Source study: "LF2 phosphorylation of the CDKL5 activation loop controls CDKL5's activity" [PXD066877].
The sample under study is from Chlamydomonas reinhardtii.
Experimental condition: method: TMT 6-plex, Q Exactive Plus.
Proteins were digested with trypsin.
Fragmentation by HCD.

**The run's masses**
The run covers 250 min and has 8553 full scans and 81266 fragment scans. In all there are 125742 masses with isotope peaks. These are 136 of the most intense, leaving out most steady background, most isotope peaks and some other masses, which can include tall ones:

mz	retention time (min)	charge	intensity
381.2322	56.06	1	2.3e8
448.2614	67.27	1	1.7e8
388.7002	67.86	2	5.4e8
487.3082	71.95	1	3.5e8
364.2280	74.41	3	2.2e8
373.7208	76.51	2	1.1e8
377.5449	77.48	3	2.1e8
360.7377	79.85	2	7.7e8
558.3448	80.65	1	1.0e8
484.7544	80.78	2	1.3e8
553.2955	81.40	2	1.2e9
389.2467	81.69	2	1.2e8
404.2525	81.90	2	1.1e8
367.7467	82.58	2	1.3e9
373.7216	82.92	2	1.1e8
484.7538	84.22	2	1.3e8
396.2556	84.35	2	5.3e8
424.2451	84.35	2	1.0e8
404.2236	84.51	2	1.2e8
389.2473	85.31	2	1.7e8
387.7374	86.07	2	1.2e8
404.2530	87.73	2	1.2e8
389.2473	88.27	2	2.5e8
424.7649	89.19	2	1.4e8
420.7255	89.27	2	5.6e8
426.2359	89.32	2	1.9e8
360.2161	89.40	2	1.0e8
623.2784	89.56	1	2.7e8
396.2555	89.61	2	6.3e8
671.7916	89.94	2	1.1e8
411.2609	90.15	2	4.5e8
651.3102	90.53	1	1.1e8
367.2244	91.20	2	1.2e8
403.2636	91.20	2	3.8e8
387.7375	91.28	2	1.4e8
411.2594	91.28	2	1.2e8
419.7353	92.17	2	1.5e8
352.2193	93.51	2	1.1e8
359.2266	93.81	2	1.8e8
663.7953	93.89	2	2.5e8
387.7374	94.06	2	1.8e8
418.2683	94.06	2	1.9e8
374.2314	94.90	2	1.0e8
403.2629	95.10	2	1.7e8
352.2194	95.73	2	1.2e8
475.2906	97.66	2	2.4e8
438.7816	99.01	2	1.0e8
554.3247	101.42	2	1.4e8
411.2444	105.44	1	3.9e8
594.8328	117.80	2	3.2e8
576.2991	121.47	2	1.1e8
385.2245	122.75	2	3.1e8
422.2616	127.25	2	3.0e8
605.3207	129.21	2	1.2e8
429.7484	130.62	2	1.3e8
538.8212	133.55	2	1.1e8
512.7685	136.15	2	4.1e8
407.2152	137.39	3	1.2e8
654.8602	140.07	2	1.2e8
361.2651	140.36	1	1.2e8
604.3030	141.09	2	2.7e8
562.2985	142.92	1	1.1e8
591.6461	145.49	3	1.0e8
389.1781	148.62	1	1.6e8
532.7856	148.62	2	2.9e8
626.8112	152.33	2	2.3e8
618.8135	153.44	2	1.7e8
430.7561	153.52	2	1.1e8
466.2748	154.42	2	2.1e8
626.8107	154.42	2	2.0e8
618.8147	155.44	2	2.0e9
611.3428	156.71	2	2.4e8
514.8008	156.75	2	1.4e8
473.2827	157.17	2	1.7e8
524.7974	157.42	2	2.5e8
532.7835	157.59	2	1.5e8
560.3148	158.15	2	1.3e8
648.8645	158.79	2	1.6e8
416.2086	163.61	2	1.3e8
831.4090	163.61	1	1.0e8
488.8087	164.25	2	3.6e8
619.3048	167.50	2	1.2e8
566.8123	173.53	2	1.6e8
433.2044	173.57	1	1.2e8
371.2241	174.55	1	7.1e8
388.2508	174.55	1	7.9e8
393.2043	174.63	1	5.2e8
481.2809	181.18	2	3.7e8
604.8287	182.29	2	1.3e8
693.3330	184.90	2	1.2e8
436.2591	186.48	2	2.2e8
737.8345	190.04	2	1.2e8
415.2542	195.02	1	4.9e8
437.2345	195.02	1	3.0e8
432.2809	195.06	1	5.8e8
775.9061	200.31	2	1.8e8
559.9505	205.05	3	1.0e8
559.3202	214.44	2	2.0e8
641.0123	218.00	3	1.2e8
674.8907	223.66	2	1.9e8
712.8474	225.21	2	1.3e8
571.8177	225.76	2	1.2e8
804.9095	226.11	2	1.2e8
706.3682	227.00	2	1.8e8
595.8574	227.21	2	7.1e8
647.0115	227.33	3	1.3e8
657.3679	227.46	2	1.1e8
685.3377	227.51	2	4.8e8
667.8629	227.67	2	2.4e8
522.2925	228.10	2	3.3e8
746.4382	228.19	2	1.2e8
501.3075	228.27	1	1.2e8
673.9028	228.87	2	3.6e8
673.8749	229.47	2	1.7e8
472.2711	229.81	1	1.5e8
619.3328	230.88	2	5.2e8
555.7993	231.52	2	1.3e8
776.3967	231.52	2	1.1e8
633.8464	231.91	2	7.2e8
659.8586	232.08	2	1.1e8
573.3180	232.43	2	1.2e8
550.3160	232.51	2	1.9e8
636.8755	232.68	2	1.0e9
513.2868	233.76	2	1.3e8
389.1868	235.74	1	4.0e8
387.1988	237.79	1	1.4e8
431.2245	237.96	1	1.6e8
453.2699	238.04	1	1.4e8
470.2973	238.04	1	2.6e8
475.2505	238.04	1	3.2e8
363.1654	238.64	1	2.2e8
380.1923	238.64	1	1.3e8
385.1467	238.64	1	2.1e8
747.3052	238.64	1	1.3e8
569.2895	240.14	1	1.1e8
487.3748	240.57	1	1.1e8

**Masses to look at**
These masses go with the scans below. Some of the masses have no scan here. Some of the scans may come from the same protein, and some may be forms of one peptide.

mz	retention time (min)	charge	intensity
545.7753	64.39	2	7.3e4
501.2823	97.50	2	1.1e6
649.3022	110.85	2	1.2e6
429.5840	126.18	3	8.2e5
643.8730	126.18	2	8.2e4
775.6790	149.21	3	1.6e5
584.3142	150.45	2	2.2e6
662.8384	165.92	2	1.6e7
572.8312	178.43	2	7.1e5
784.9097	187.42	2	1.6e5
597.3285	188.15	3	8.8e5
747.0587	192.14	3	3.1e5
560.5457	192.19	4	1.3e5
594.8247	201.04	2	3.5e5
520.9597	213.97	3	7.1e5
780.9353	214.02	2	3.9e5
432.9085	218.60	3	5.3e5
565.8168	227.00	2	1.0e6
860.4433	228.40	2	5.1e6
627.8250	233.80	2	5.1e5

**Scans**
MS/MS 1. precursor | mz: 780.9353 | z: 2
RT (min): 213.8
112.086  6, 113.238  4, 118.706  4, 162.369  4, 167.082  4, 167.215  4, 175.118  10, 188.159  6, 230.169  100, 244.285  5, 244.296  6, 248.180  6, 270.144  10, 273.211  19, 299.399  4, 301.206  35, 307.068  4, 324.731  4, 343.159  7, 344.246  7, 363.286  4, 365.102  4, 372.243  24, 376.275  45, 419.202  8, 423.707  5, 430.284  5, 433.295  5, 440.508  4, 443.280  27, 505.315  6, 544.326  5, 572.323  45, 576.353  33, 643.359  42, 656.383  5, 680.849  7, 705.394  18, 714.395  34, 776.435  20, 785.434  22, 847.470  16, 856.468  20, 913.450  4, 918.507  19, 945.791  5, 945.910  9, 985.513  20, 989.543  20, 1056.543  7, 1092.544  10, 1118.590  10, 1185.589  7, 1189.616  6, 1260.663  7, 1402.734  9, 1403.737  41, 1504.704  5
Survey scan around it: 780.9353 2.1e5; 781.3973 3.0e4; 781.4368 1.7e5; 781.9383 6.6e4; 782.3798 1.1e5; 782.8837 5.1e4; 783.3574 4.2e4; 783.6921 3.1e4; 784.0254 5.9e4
Explained peaks:
- intact tag, 230.169
- a(1)+, 273.211
- b(1)+, 301.206
- int AAEA, 343.159
- a(2)+, 344.246
- b(2)+, 372.243
- y(1)+, 376.275
- b(3)+, 443.280
- y(2)+, 505.315
- a(4)+, 544.326
- b(4)+, 572.323
- y(3)+, 576.353
- b(5)+, 643.359
- y(4)+, 705.394
- b(6)+, 714.395
- y(5)+, 776.435
- b(7)+, 785.434
- y(6)+, 847.470
- b(8)+, 856.468
- y(7)+, 918.507
- b(9)+, 985.513
- y(8)+, 989.543
- b(10)+, 1056.543
- y(9)+, 1118.590
- b(11)+, 1185.589
- y(10)+, 1189.616
- y(11)+, 1260.663
Suggested sequence: (+229.16)-AAAEAAAAEAEK(+229.16), almost certain, 99%

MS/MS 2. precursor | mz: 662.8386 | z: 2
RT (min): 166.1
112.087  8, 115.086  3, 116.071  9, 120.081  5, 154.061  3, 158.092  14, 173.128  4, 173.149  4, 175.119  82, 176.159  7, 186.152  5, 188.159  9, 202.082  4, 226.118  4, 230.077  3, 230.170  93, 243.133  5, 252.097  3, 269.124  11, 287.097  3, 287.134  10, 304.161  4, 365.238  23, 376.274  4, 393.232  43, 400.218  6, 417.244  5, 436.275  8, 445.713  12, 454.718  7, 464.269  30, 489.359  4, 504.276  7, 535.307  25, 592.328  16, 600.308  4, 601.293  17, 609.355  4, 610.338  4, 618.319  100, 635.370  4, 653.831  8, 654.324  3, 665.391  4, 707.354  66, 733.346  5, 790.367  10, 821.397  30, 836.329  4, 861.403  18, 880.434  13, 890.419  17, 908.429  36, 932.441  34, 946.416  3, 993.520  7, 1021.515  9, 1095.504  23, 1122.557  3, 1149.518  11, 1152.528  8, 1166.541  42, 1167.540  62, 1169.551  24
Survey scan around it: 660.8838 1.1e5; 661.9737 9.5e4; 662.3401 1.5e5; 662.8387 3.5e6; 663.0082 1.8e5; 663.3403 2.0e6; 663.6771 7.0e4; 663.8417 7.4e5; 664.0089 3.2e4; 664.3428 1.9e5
Explained peaks:
- imm R-NH3, 112.087
- y(1)-NH3+, 158.092
- y(1)+, 175.119
- int NS, 202.082
- int DN, 230.077
- intact tag, 230.170
- int LE, 243.133
- int GDN, 287.097
- y(2)-NH3+, 287.134
- y(2)+, 304.161
- a(1)+, 365.238
- b(1)+, 393.232
- y(3)-NH3+, 400.218
- y(3)+, 417.244
- a(2)+, 436.275
- b(2)+, 464.269
- y(4)+, 504.276
- b(3)+, 535.307
- b(4)+, 592.328
- y(5)-H2O+, 600.308
- y(5)-NH3+, 601.293
- y(5)+, 618.319
- prec-H2O++, 653.831
- prec-NH3++, 654.324
- b(5)+, 707.354
- y(6)+, 733.346
- y(7)+, 790.367
- b(6)+, 821.397
- y(8)+, 861.403
- a(7)+, 880.434
- b(7)-H2O+, 890.419
- b(7)+, 908.429
- y(9)+, 932.441
- a(8)+, 993.520
- b(8)+, 1021.515
Suggested sequence: (+229.16)-YAAGDNSLER, almost certain, 99%

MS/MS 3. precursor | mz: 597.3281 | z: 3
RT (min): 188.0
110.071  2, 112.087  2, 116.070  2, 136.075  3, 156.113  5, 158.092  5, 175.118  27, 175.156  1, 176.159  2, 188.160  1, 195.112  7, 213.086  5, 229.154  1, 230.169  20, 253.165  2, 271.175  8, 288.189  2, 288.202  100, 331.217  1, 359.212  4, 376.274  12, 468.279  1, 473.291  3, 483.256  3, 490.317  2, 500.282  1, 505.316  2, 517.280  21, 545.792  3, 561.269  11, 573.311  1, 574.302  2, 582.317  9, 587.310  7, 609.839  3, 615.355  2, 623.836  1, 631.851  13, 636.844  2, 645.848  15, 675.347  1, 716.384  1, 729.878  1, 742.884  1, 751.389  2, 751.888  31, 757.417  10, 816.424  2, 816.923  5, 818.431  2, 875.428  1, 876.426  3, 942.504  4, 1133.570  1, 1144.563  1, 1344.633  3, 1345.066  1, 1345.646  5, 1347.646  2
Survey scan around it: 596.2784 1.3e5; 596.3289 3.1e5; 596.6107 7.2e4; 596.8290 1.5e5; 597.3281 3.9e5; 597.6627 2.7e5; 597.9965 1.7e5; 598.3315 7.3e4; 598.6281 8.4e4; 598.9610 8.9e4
Explained peaks:
- imm R-NH3, 112.087
- y(1)-NH3+, 158.092
- y(1)+, 175.118
- int PD, 213.086
- intact tag, 230.169
- y(2)-NH3+, 271.175
- y(2)+, 288.202
- a(1)+, 331.217
- b(1)+, 359.212
- int DK(+229.16), 473.291
- y(4)-NH3+, 483.256
- y(4)+, 500.282
- b(5)++, 517.280
- b(6)++, 545.792
- b(3)+, 561.269
- y(5)-NH3+, 582.317
- b(7)-H2O++, 587.310
- y(9)++, 615.355
- b(8)-H2O++, 636.844
- b(8)++, 645.848
- int SDK(+229.16)D, 675.347
- y(11)++, 716.384
- b(10)-H2O++, 742.884
- b(10)++, 751.888
- y(7)+, 757.417
Suggested sequence: (+229.16)-ESDK(+229.16)DGTVPDIR, almost certain, 99%

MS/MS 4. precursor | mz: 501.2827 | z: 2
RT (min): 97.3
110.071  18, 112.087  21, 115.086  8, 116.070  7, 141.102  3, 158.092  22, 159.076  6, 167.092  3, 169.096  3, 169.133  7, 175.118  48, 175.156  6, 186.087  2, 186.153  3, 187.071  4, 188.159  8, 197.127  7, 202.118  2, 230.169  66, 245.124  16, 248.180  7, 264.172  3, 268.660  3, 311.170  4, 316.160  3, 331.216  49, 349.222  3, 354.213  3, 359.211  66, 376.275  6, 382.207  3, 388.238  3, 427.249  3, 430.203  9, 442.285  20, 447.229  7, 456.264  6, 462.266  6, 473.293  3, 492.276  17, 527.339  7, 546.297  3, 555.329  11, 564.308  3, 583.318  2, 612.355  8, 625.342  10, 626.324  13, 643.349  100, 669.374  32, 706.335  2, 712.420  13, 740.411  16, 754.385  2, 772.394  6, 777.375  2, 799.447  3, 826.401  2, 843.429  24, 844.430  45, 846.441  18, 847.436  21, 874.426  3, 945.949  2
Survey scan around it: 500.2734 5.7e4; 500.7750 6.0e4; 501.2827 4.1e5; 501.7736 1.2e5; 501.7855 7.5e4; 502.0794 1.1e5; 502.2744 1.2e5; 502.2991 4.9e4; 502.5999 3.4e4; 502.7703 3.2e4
Explained peaks:
- imm R-NH3, 112.087
- y(1)-NH3+, 158.092
- int AS, 159.076
- int PV-CO, 169.133
- y(1)+, 175.118
- int GGA, 186.087
- int PV, 197.127
- intact tag, 230.169
- y(2)-NH3+, 245.124
- int PVGG, 311.170
- y(3)-NH3+, 316.160
- a(1)+, 331.216
- b(1)+, 359.211
- int PVGGA, 382.207
- y(5)-NH3+, 430.203
- y(5)+, 447.229
- b(2)+, 456.264
- prec-H2O++, 492.276
- a(3)+, 527.339
- y(6)+, 546.297
- b(3)+, 555.329
- b(4)+, 612.355
- y(7)-H2O+, 625.342
- y(7)-NH3+, 626.324
- y(7)+, 643.349
- b(5)+, 669.374
- a(6)+, 712.420
- b(6)+, 740.411
Suggested sequence: (+229.16)-EPVGGASR, almost certain, 99%

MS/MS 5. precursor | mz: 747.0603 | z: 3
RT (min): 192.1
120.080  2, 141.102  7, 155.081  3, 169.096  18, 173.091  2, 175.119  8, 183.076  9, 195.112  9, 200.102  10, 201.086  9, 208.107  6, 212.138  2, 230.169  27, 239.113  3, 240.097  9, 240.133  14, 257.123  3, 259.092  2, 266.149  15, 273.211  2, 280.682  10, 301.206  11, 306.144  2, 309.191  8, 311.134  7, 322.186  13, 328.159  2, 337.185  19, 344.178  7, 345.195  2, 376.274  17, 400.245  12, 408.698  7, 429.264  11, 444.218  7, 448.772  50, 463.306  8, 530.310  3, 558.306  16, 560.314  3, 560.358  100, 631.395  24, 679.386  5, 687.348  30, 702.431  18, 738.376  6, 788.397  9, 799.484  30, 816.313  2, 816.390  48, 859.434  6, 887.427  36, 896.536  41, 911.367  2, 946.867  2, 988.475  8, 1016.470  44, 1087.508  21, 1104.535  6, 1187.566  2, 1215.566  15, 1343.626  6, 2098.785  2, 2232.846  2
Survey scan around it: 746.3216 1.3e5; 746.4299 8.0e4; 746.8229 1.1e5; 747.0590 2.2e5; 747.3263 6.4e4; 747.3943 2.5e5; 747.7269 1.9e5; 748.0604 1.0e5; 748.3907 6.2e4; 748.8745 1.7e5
Explained peaks:
- int PA-CO, 141.102
- int PA, 169.096
- int EA-CO, 173.091
- int EA-H2O, 183.076
- int PP, 195.112
- int AQ, 200.102
- int EA, 201.086
- intact tag, 230.169
- int PAA, 240.133
- int QQ, 257.123
- int EE, 259.092
- int PPA, 266.149
- a(1)+, 273.211
- y(3)++, 280.682
- b(1)+, 301.206
- int AQQ, 328.159
- int PPAA, 337.185
- y(1)+, 376.274
- y(6)++, 400.245
- b(2)+, 429.264
- y(7)++, 448.772
- y(2)+, 463.306
- a(3)+, 530.310
- b(3)+, 558.306
- y(3)+, 560.358
- y(4)+, 631.395
- b(4)+, 687.348
- y(5)+, 702.431
- a(5)+, 788.397
- y(6)+, 799.484
- b(5)+, 816.390
- a(6)+, 859.434
- b(6)+, 887.427
- y(7)+, 896.536
- a(7)+, 988.475
- b(7)+, 1016.470
- b(8)+, 1087.508
- a(9)+, 1187.566
- b(9)+, 1215.566
- b(10)+, 1343.626
Suggested sequence: (+229.16)-AQEEEAEAQQPPAAPSK(+229.16), almost certain, 99%

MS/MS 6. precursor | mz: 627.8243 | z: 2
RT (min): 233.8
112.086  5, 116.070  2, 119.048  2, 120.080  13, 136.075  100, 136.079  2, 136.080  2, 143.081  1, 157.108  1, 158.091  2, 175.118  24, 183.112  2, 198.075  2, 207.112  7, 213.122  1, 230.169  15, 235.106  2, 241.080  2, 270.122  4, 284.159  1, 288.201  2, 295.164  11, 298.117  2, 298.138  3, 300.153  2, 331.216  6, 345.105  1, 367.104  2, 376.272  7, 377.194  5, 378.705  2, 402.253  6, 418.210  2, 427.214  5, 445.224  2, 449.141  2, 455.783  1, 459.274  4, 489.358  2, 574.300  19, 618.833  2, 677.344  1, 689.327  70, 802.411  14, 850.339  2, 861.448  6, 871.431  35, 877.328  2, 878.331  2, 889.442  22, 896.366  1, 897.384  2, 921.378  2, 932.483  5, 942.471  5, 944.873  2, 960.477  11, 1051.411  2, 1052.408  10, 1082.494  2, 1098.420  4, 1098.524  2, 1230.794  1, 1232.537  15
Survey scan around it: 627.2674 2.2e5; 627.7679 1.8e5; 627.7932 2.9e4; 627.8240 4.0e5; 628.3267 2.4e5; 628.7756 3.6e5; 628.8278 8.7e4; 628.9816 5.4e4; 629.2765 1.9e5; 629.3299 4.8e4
Explained peaks:
- imm Y, 136.075
- int AY-CO, 207.112
- intact tag, 230.169
- int AY, 235.106
- y(2)+, 295.164
- b(1)+, 331.216
- b(2)+, 402.253
- b(3)+, 459.274
- b(4)+, 574.300
- b(5)+, 689.327
- b(6)+, 802.411
- a(7)+, 861.448
- b(7)-H2O+, 871.431
- b(7)+, 889.442
- a(8)+, 932.483
- b(8)-H2O+, 942.471
- b(8)+, 960.477
Suggested sequence: (+229.16)-TAGDDLSAYL, highly likely, 95%

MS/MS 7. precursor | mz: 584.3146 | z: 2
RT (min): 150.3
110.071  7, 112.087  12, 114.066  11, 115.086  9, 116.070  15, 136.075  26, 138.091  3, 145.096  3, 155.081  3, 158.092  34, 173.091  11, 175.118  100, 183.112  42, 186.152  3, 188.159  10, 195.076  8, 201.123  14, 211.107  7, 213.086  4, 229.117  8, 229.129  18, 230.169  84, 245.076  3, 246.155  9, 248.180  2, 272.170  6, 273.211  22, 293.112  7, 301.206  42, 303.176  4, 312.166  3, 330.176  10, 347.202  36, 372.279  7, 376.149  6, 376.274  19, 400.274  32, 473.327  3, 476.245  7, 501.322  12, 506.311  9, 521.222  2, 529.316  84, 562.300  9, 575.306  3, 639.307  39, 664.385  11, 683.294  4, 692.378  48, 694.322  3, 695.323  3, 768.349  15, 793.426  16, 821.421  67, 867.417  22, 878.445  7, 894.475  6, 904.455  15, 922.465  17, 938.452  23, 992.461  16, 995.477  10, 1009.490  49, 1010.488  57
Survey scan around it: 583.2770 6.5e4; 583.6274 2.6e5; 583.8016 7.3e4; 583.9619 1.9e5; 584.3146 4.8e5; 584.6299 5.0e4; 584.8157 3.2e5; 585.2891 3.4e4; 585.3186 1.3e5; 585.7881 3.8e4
Explained peaks:
- imm R-NH3, 112.087
- imm Y, 136.075
- int TA-CO, 145.096
- int TA-H2O, 155.081
- y(1)-NH3+, 158.092
- int TA, 173.091
- y(1)+, 175.118
- int VE-CO, 201.123
- int VE-H2O, 211.107
- int VE, 229.117
- y(2)-NH3+, 229.129
- intact tag, 230.169
- y(2)+, 246.155
- a(1)+, 273.211
- int EY, 293.112
- b(1)+, 301.206
- y(3)-NH3+, 330.176
- y(3)+, 347.202
- a(2)+, 372.279
- b(2)+, 400.274
- y(4)+, 476.245
- a(3)+, 501.322
- int VEYE, 521.222
- b(3)+, 529.316
- prec-H2O++, 575.306
- y(5)+, 639.307
- a(4)+, 664.385
- b(4)+, 692.378
- y(6)+, 768.349
- a(5)+, 793.426
- b(5)+, 821.421
- y(7)+, 867.417
- a(6)+, 894.475
- b(6)-H2O+, 904.455
- b(6)+, 922.465
Suggested sequence: (+229.16)-AVEYETAR, almost certain, 99%

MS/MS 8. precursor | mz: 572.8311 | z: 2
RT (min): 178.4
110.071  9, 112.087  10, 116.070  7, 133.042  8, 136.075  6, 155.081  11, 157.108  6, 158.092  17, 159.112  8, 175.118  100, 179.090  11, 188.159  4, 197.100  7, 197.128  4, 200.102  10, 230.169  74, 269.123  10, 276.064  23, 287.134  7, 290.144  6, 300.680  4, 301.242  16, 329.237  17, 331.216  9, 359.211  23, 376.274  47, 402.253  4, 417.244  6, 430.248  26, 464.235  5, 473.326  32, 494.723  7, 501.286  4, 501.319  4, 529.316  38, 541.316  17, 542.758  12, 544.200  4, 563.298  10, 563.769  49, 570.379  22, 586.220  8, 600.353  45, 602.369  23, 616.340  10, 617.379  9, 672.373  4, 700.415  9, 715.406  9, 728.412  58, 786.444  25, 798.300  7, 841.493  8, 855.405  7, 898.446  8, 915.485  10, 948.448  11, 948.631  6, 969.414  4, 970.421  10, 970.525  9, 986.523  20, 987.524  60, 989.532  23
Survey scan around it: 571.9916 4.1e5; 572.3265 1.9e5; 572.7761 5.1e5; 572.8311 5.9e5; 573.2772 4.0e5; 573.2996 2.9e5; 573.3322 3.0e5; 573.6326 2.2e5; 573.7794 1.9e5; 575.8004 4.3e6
Explained peaks:
- imm R-NH3, 112.087
- y(1)-H2O+, 157.108
- y(1)-NH3+, 158.092
- y(1)+, 175.118
- intact tag, 230.169
- y(2)-NH3+, 287.134
- a(1)+, 331.216
- b(1)+, 359.211
- a(2)+, 402.253
- y(3)+, 417.244
- b(2)+, 430.248
- a(3)+, 501.319
- b(3)+, 529.316
- b(4)+, 600.353
- y(5)+, 616.340
- a(5)+, 700.415
- y(6)+, 715.406
- b(5)+, 728.412
- y(7)+, 786.444
- b(6)+, 841.493
Suggested sequence: (+229.16)-EAVAQLER, almost certain, 99%

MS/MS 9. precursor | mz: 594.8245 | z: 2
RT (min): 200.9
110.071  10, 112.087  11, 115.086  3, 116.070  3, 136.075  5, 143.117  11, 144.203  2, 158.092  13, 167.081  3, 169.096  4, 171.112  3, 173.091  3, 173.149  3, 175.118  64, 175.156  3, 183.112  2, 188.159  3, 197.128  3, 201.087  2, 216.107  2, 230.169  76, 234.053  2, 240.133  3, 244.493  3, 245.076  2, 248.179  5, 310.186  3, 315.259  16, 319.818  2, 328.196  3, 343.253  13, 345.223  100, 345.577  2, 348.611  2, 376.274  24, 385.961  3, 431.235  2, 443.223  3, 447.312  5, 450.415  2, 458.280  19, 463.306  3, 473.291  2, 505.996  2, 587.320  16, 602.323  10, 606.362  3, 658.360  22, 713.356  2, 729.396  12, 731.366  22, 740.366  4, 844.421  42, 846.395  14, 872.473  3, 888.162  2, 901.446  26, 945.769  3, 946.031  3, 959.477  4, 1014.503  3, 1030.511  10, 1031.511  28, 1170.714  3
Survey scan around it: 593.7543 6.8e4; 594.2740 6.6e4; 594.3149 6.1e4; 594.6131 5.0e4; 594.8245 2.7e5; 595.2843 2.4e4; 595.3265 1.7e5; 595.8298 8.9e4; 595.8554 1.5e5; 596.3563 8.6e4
Explained peaks:
- imm R-NH3, 112.087
- int GI-CO, 143.117
- y(1)-NH3+, 158.092
- int GI, 171.112
- int EA-CO, 173.091
- y(1)+, 175.118
- int EA, 201.087
- intact tag, 230.169
- int DE, 245.076
- a(1)+, 315.259
- y(3)-NH3+, 328.196
- b(1)+, 343.253
- y(3)+, 345.223
- y(4)-NH3+, 443.223
- b(2)+, 458.280
- b(3)+, 587.320
- y(6)+, 602.323
- b(4)+, 658.360
- y(7)-H2O+, 713.356
- b(5)+, 729.396
- y(7)+, 731.366
- b(6)+, 844.421
- y(8)+, 846.395
- b(7)+, 901.446
Suggested sequence: (+229.16)-IDEAADGIR, almost certain, 99%

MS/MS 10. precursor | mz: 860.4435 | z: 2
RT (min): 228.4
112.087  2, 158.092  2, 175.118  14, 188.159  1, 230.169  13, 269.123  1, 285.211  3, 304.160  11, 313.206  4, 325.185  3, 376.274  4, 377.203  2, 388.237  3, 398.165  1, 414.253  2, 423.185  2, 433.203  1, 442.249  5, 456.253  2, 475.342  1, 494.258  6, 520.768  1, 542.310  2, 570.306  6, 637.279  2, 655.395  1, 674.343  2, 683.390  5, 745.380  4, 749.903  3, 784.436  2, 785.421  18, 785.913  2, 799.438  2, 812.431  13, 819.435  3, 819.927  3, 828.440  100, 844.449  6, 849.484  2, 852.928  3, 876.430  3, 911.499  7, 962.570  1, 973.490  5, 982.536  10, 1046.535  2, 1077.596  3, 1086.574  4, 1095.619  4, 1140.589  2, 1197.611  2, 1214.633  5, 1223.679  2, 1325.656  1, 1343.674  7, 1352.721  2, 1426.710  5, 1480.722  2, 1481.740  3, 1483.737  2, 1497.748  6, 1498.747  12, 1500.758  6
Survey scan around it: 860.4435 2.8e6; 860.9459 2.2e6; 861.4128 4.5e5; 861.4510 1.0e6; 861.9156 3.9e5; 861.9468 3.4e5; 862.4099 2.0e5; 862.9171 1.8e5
Explained peaks:
- imm R-NH3, 112.087
- y(1)-NH3+, 158.092
- y(1)+, 175.118
- intact tag, 230.169
- y(2)+, 304.160
- b(1)+, 377.203
- y(3)+, 433.203
- b(2)-CH4SO+, 442.249
- b(3)-CH4SO+, 570.306
- y(5)+, 674.343
- b(4)-CH4SO+, 683.390
- y(6)+, 745.380
- b(5)-CH4SO+, 812.431
- prec-CH4SO++, 828.440
- y(7)+, 844.449
- b(5)+, 876.430
- b(6)-CH4SO+, 911.499
- y(8)+, 973.490
- b(7)-CH4SO+, 982.536
- b(7)+, 1046.535
- y(9)+, 1086.574
- b(8)-CH4SO+, 1095.619
- y(10)-NH3+, 1197.611
- y(10)+, 1214.633
- b(9)-CH4SO+, 1223.679
- y(11)-H2O+, 1325.656
- y(11)+, 1343.674
- b(10)-CH4SO+, 1352.721
Suggested sequence: (+229.16)-M(+15.99)EQLEVALQEER, almost certain, 99%

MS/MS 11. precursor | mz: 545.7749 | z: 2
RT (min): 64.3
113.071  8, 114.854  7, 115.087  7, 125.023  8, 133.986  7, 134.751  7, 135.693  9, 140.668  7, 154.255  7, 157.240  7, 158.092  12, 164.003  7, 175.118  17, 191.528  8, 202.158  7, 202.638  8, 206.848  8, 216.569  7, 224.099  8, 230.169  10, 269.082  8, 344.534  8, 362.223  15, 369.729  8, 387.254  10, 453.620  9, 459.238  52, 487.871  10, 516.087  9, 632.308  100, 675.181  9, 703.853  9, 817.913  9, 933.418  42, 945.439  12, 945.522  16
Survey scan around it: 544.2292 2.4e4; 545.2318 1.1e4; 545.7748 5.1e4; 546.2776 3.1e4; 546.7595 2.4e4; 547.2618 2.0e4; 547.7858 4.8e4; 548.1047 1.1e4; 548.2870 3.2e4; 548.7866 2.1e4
Explained peaks: nothing assigned
Suggested sequence: none found

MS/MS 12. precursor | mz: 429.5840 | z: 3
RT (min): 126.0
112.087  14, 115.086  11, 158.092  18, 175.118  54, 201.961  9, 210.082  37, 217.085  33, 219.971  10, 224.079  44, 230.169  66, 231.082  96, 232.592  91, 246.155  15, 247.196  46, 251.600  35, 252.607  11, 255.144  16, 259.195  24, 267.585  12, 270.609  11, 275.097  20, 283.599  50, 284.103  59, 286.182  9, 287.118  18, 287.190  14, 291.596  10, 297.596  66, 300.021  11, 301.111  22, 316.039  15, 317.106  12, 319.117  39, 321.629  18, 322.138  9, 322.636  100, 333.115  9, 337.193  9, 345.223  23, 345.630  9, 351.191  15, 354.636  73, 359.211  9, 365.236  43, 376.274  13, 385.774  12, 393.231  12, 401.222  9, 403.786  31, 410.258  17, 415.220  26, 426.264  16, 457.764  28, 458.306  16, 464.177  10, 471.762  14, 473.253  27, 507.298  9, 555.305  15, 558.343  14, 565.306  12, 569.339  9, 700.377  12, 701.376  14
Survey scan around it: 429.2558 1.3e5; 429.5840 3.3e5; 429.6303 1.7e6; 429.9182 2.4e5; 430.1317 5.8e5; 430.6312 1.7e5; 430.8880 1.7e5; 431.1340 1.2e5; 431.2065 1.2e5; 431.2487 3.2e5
Explained peaks:
- imm R-NH3, 112.087
- y(1)-NH3+, 158.092
- y(1)+, 175.118
- intact tag, 230.169
- y(2)+, 246.155
- a(1)+, 259.195
- b(1)+, 287.190
- y(3)+, 345.223
- b(4)++, 351.191
- b(5)++, 415.220
- b(2)-NH3+, 426.264
- y(4)+, 458.306
- b(6)++, 471.762
- b(3)-NH3+, 555.305
- y(5)-NH3+, 569.339
- b(4)+, 701.376
Suggested sequence: (+229.16)-GREEQLVAR, almost certain, 99%

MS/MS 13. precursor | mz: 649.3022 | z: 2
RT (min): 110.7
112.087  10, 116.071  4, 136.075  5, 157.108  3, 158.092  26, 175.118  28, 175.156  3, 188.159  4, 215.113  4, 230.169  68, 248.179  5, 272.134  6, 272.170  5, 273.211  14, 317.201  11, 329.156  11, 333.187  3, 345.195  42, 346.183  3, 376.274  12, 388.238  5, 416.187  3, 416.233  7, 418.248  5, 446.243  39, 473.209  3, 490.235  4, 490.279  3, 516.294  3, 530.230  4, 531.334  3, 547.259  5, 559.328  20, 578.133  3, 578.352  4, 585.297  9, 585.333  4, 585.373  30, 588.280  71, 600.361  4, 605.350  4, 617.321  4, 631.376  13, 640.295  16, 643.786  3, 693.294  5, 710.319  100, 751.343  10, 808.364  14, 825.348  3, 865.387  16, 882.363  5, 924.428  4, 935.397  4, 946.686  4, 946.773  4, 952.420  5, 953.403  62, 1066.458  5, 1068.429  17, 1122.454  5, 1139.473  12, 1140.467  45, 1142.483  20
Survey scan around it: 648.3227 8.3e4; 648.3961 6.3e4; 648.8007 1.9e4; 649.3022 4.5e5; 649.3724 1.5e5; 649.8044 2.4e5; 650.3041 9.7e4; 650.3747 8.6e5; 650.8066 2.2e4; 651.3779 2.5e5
Explained peaks:
- imm R-NH3, 112.087
- imm Y, 136.075
- y(1)-H2O+, 157.108
- y(1)-NH3+, 158.092
- y(1)+, 175.118
- y(2)-NH3+, 215.113
- intact tag, 230.169
- y(3)-NH3+, 272.134
- a(1)+, 317.201
- y(4)-NH3+, 329.156
- b(1)+, 345.195
- y(4)+, 346.183
- a(2)+, 388.238
- y(5)-NH3+, 416.187
- b(2)+, 416.233
- y(6)-NH3+, 473.209
- y(6)+, 490.235
- y(7)-NH3+, 530.230
- y(7)+, 547.259
- b(4)+, 588.280
- prec-H2O++, 640.295
- y(8)-NH3+, 693.294
- y(8)+, 710.319
- b(5)+, 751.343
- b(6)+, 808.364
- y(9)+, 825.348
- b(7)+, 865.387
- y(10)+, 882.363
- a(8)+, 924.428
- y(11)-H2O+, 935.397
- b(8)+, 952.420
- y(11)+, 953.403
- b(10)+, 1066.458
Suggested sequence: (+229.16)-DAGDYGGSGGGR, almost certain, 99%

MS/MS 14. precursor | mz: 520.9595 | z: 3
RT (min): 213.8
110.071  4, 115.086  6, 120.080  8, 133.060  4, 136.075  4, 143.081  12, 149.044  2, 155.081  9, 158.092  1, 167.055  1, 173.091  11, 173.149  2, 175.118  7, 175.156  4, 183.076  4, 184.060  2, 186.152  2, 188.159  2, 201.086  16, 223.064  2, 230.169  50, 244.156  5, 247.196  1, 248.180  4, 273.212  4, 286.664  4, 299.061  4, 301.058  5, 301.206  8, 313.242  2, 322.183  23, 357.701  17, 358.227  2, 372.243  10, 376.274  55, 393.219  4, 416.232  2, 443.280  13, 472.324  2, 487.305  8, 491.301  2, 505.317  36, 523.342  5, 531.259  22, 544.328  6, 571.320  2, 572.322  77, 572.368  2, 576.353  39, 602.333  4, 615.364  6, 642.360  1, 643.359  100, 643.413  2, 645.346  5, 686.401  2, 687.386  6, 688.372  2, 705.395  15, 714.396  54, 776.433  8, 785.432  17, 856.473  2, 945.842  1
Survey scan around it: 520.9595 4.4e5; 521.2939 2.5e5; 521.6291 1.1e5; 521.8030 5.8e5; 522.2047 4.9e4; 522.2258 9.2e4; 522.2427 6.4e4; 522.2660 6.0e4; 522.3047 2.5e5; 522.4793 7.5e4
The same neutral mass as scan 1, in a different charge state and at about the same time. Shared peaks include scan 1's b(6)+, b(7)+, b(8)+, y(1)+, y(2)+, y(3)+, y(4)+ and y(5)+.
Explained peaks:
- int AA-CO, 115.086
- int AA, 143.081
- int AE-CO, 173.091
- int AE-H2O, 183.076
- int AE, 201.086
- intact tag, 230.169
- y(2)-H2O++, 244.156
- a(1)+, 273.212
- b(1)+, 301.206
- b(2)+, 372.243
- y(1)+, 376.274
- b(3)+, 443.280
- y(2)-H2O+, 487.305
- y(2)+, 505.317
- a(4)+, 544.328
- b(4)+, 572.322
- y(3)+, 576.353
- a(5)+, 615.364
- b(5)+, 643.359
- a(6)+, 686.401
- y(4)-H2O+, 687.386
- y(4)-NH3+, 688.372
- y(4)+, 705.395
- b(6)+, 714.396
- y(5)+, 776.433
- b(7)+, 785.432
- b(8)+, 856.473
Suggested sequence: (+229.16)-AAAEAAAAEAEK(+229.16), almost certain, 99%

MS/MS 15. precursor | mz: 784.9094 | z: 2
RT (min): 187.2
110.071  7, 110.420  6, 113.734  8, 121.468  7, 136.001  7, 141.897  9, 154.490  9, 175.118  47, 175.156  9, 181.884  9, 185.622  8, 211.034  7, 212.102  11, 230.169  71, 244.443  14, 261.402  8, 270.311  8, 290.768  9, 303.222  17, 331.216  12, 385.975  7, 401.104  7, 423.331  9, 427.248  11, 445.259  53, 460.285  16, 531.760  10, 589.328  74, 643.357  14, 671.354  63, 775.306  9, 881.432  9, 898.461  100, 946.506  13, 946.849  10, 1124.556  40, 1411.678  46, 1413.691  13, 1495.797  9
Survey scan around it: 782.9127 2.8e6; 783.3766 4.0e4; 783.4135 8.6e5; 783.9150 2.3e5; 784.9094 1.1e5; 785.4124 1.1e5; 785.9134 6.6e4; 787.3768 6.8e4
Explained peaks:
- y(1)+, 175.118
- int NP, 212.102
- intact tag, 230.169
- a(1)+, 303.222
- b(1)+, 331.216
- b(2)-H2O+, 427.248
- b(2)+, 445.259
- y(4)+, 460.285
- y(5)+, 589.328
- a(4)+, 643.357
- b(4)+, 671.354
- y(8)-NH3+, 881.432
- y(8)+, 898.461
- y(10)+, 1124.556
Suggested sequence: (+229.16)-TNPEPPDEATLR, highly likely, 95%

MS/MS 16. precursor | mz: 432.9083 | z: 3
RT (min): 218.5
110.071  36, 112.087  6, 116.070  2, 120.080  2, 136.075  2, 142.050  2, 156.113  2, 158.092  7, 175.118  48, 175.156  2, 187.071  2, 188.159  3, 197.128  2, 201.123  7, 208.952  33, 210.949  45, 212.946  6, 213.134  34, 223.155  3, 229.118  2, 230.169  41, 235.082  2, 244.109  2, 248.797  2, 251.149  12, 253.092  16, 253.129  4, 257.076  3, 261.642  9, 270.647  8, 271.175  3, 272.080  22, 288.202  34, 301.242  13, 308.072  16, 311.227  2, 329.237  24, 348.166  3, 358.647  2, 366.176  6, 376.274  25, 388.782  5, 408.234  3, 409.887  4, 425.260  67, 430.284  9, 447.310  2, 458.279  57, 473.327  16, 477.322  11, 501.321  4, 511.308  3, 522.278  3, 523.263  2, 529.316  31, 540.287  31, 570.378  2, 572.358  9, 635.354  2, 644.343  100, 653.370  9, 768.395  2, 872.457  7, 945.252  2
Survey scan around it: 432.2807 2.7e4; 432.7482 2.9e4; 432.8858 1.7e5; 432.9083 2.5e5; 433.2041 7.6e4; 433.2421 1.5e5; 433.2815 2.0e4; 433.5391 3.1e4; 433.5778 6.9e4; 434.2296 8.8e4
Explained peaks:
- imm H, 110.071
- imm R-NH3, 112.087
- y(1)-NH3+, 158.092
- y(1)+, 175.118
- int AD, 187.071
- int DL-CO, 201.123
- y(3)++, 213.134
- int HL-CO, 223.155
- int DL, 229.118
- intact tag, 230.169
- int HL, 251.149
- int N(+0.98)H, 253.092
- y(4)++, 270.647
- y(2)-NH3+, 271.175
- y(2)+, 288.202
- a(1)+, 301.242
- b(1)+, 329.237
- int LN(+0.98)H, 366.176
- y(3)-NH3+, 408.234
- y(3)+, 425.260
- a(2)+, 430.284
- b(2)+, 458.279
- a(3)+, 501.321
- b(3)-H2O+, 511.308
- y(4)-H2O+, 522.278
- y(4)-NH3+, 523.263
- b(3)+, 529.316
- y(4)+, 540.287
- b(4)+, 644.343
- y(5)+, 653.370
- y(6)+, 768.395
- b(6)+, 872.457
Suggested sequence: (+229.16)-VEADLN(+0.98)HLR, almost certain, 99%

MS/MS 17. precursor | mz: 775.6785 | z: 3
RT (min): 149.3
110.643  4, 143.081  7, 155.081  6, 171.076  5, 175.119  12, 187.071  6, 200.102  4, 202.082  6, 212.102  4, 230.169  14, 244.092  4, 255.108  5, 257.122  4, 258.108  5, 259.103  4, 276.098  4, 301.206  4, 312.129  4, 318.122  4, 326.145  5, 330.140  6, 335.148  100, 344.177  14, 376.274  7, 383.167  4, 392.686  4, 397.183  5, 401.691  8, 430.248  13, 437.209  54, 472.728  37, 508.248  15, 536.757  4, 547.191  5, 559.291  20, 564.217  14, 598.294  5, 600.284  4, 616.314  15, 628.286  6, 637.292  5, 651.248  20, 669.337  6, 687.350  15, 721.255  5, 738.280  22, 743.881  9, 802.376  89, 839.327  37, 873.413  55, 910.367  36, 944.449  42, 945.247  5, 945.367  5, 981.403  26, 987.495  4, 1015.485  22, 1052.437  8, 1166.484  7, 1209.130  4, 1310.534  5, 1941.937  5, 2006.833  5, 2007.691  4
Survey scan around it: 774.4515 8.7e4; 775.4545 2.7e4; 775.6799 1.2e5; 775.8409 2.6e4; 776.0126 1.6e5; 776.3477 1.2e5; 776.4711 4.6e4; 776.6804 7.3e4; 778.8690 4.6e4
Explained peaks:
- int AA, 143.081
- y(1)+, 175.119
- int EG, 187.071
- int AAG, 200.102
- int GSG, 202.082
- intact tag, 230.169
- int GAD, 244.092
- int GGAA, 257.122
- int EGA, 258.108
- int GSGG, 259.103
- b(1)+, 301.206
- y(2)-NH3+, 318.122
- y(2)+, 335.148
- b(2)+, 430.248
- y(5)-NH3+, 547.191
- b(3)+, 559.291
- y(5)+, 564.217
- b(4)+, 616.314
- y(6)+, 651.248
- b(5)-H2O+, 669.337
- b(5)+, 687.350
- y(7)-NH3+, 721.255
- y(7)+, 738.280
- b(6)+, 802.376
- y(8)+, 839.327
- b(7)+, 873.413
- y(9)+, 910.367
- b(8)+, 944.449
- y(10)+, 981.403
- a(9)+, 987.495
- b(9)+, 1015.485
- y(11)+, 1052.437
- y(13)+, 1166.484
- y(15)+, 1310.534
Suggested sequence: (+229.16)-AEEGADAAAGSGGAAATSSGGDC(+57.02)R, almost certain, 99%

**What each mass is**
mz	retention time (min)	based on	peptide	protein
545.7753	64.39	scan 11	unknown	-
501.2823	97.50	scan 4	(+229.16)-EPVGGASR	5'-nucleotidase (A0A2K3DXR8)
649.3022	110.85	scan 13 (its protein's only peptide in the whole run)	(+229.16)-DAGDYGGSGGGR	EF-hand domain-containing protein (A0A2K3DCR9) (rests on one peptide)
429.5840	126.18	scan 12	(+229.16)-GREEQLVAR	Uncharacterized protein (A0A2K3D1Z4)
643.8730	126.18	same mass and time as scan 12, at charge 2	(+229.16)-GREEQLVAR	Uncharacterized protein (A0A2K3D1Z4)
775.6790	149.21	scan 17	(+229.16)-AEEGADAAAGSGGAAATSSGGDC(+57.02)R	Galactose oxidase (A0A2K3CUS2)
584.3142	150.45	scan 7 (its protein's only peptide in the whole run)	(+229.16)-AVEYETAR	Cyclic phosphodiesterase (A8ICY6) (rests on one peptide)
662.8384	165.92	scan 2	(+229.16)-YAAGDNSLER	Protein kinase domain-containing protein (A0A2K3DBM5)
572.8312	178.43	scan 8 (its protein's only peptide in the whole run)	(+229.16)-EAVAQLER	mitogen-activated protein kinase kinase kinase (A0A2K3CR55) (rests on one peptide)
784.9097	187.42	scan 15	(+229.16)-TNPEPPDEATLR	F5/8 type C domain-containing protein (A0A2K3CNX6)
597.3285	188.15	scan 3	(+229.16)-ESDK(+229.16)DGTVPDIR	Galactose oxidase (A0A2K3CUS2)
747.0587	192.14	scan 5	(+229.16)-AQEEEAEAQQPPAAPSK(+229.16)	5'-nucleotidase (A0A2K3DXR8)
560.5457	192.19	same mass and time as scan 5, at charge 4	(+229.16)-AQEEEAEAQQPPAAPSK(+229.16)	5'-nucleotidase (A0A2K3DXR8)
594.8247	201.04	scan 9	(+229.16)-IDEAADGIR	F5/8 type C domain-containing protein (A0A2K3CNX6)
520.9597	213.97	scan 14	(+229.16)-AAAEAAAAEAEK(+229.16)	Uncharacterized protein (A0A2K3D1Z4)
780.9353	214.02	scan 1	(+229.16)-AAAEAAAAEAEK(+229.16)	Uncharacterized protein (A0A2K3D1Z4)
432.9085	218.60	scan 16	(+229.16)-VEADLN(+0.98)HLR	Uncharacterized protein (A8JEB9)
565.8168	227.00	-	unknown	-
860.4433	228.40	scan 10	(+229.16)-M(+15.99)EQLEVALQEER	Uncharacterized protein (A8JEB9)
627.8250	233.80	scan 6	(+229.16)-TAGDDLSAYL	Protein kinase domain-containing protein (A0A2K3DBM5)

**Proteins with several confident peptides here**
- Scans 1, 12 and 14: 2 peptides of Uncharacterized protein (CHLRE_12g495000v5, A0A2K3D1Z4). These scans cover residues 333-344 and 355-363 of its 676 residues.
- Scans 2 and 6: 2 peptides of Protein kinase domain-containing protein (CHLRE_10g457700v5, A0A2K3DBM5). These scans cover residues 64-73 and 361-370 of its 370 residues.
- Scans 3 and 17: 2 peptides of Galactose oxidase (CHLRE_16g685500v5, A0A2K3CUS2). These scans cover residues 271-294 and 329-340 of its 382 residues.
- Scans 4 and 5: 2 peptides of 5'-nucleotidase (CHLRE_03g180600v5, A0A2K3DXR8). These scans cover residues 77-84 and 629-645 of its 703 residues.
- Scans 9 and 15: 2 peptides of F5/8 type C domain-containing protein (CHLRE_17g700700v5, A0A2K3CNX6). These scans cover residues 2593-2601 and 3338-3349 of its 3684 residues.
- Scans 10 and 16: 2 peptides of Uncharacterized protein (CHLRE_15g637050v5, A8JEB9). These scans cover residues 92-103 and 109-117 of its 122 residues.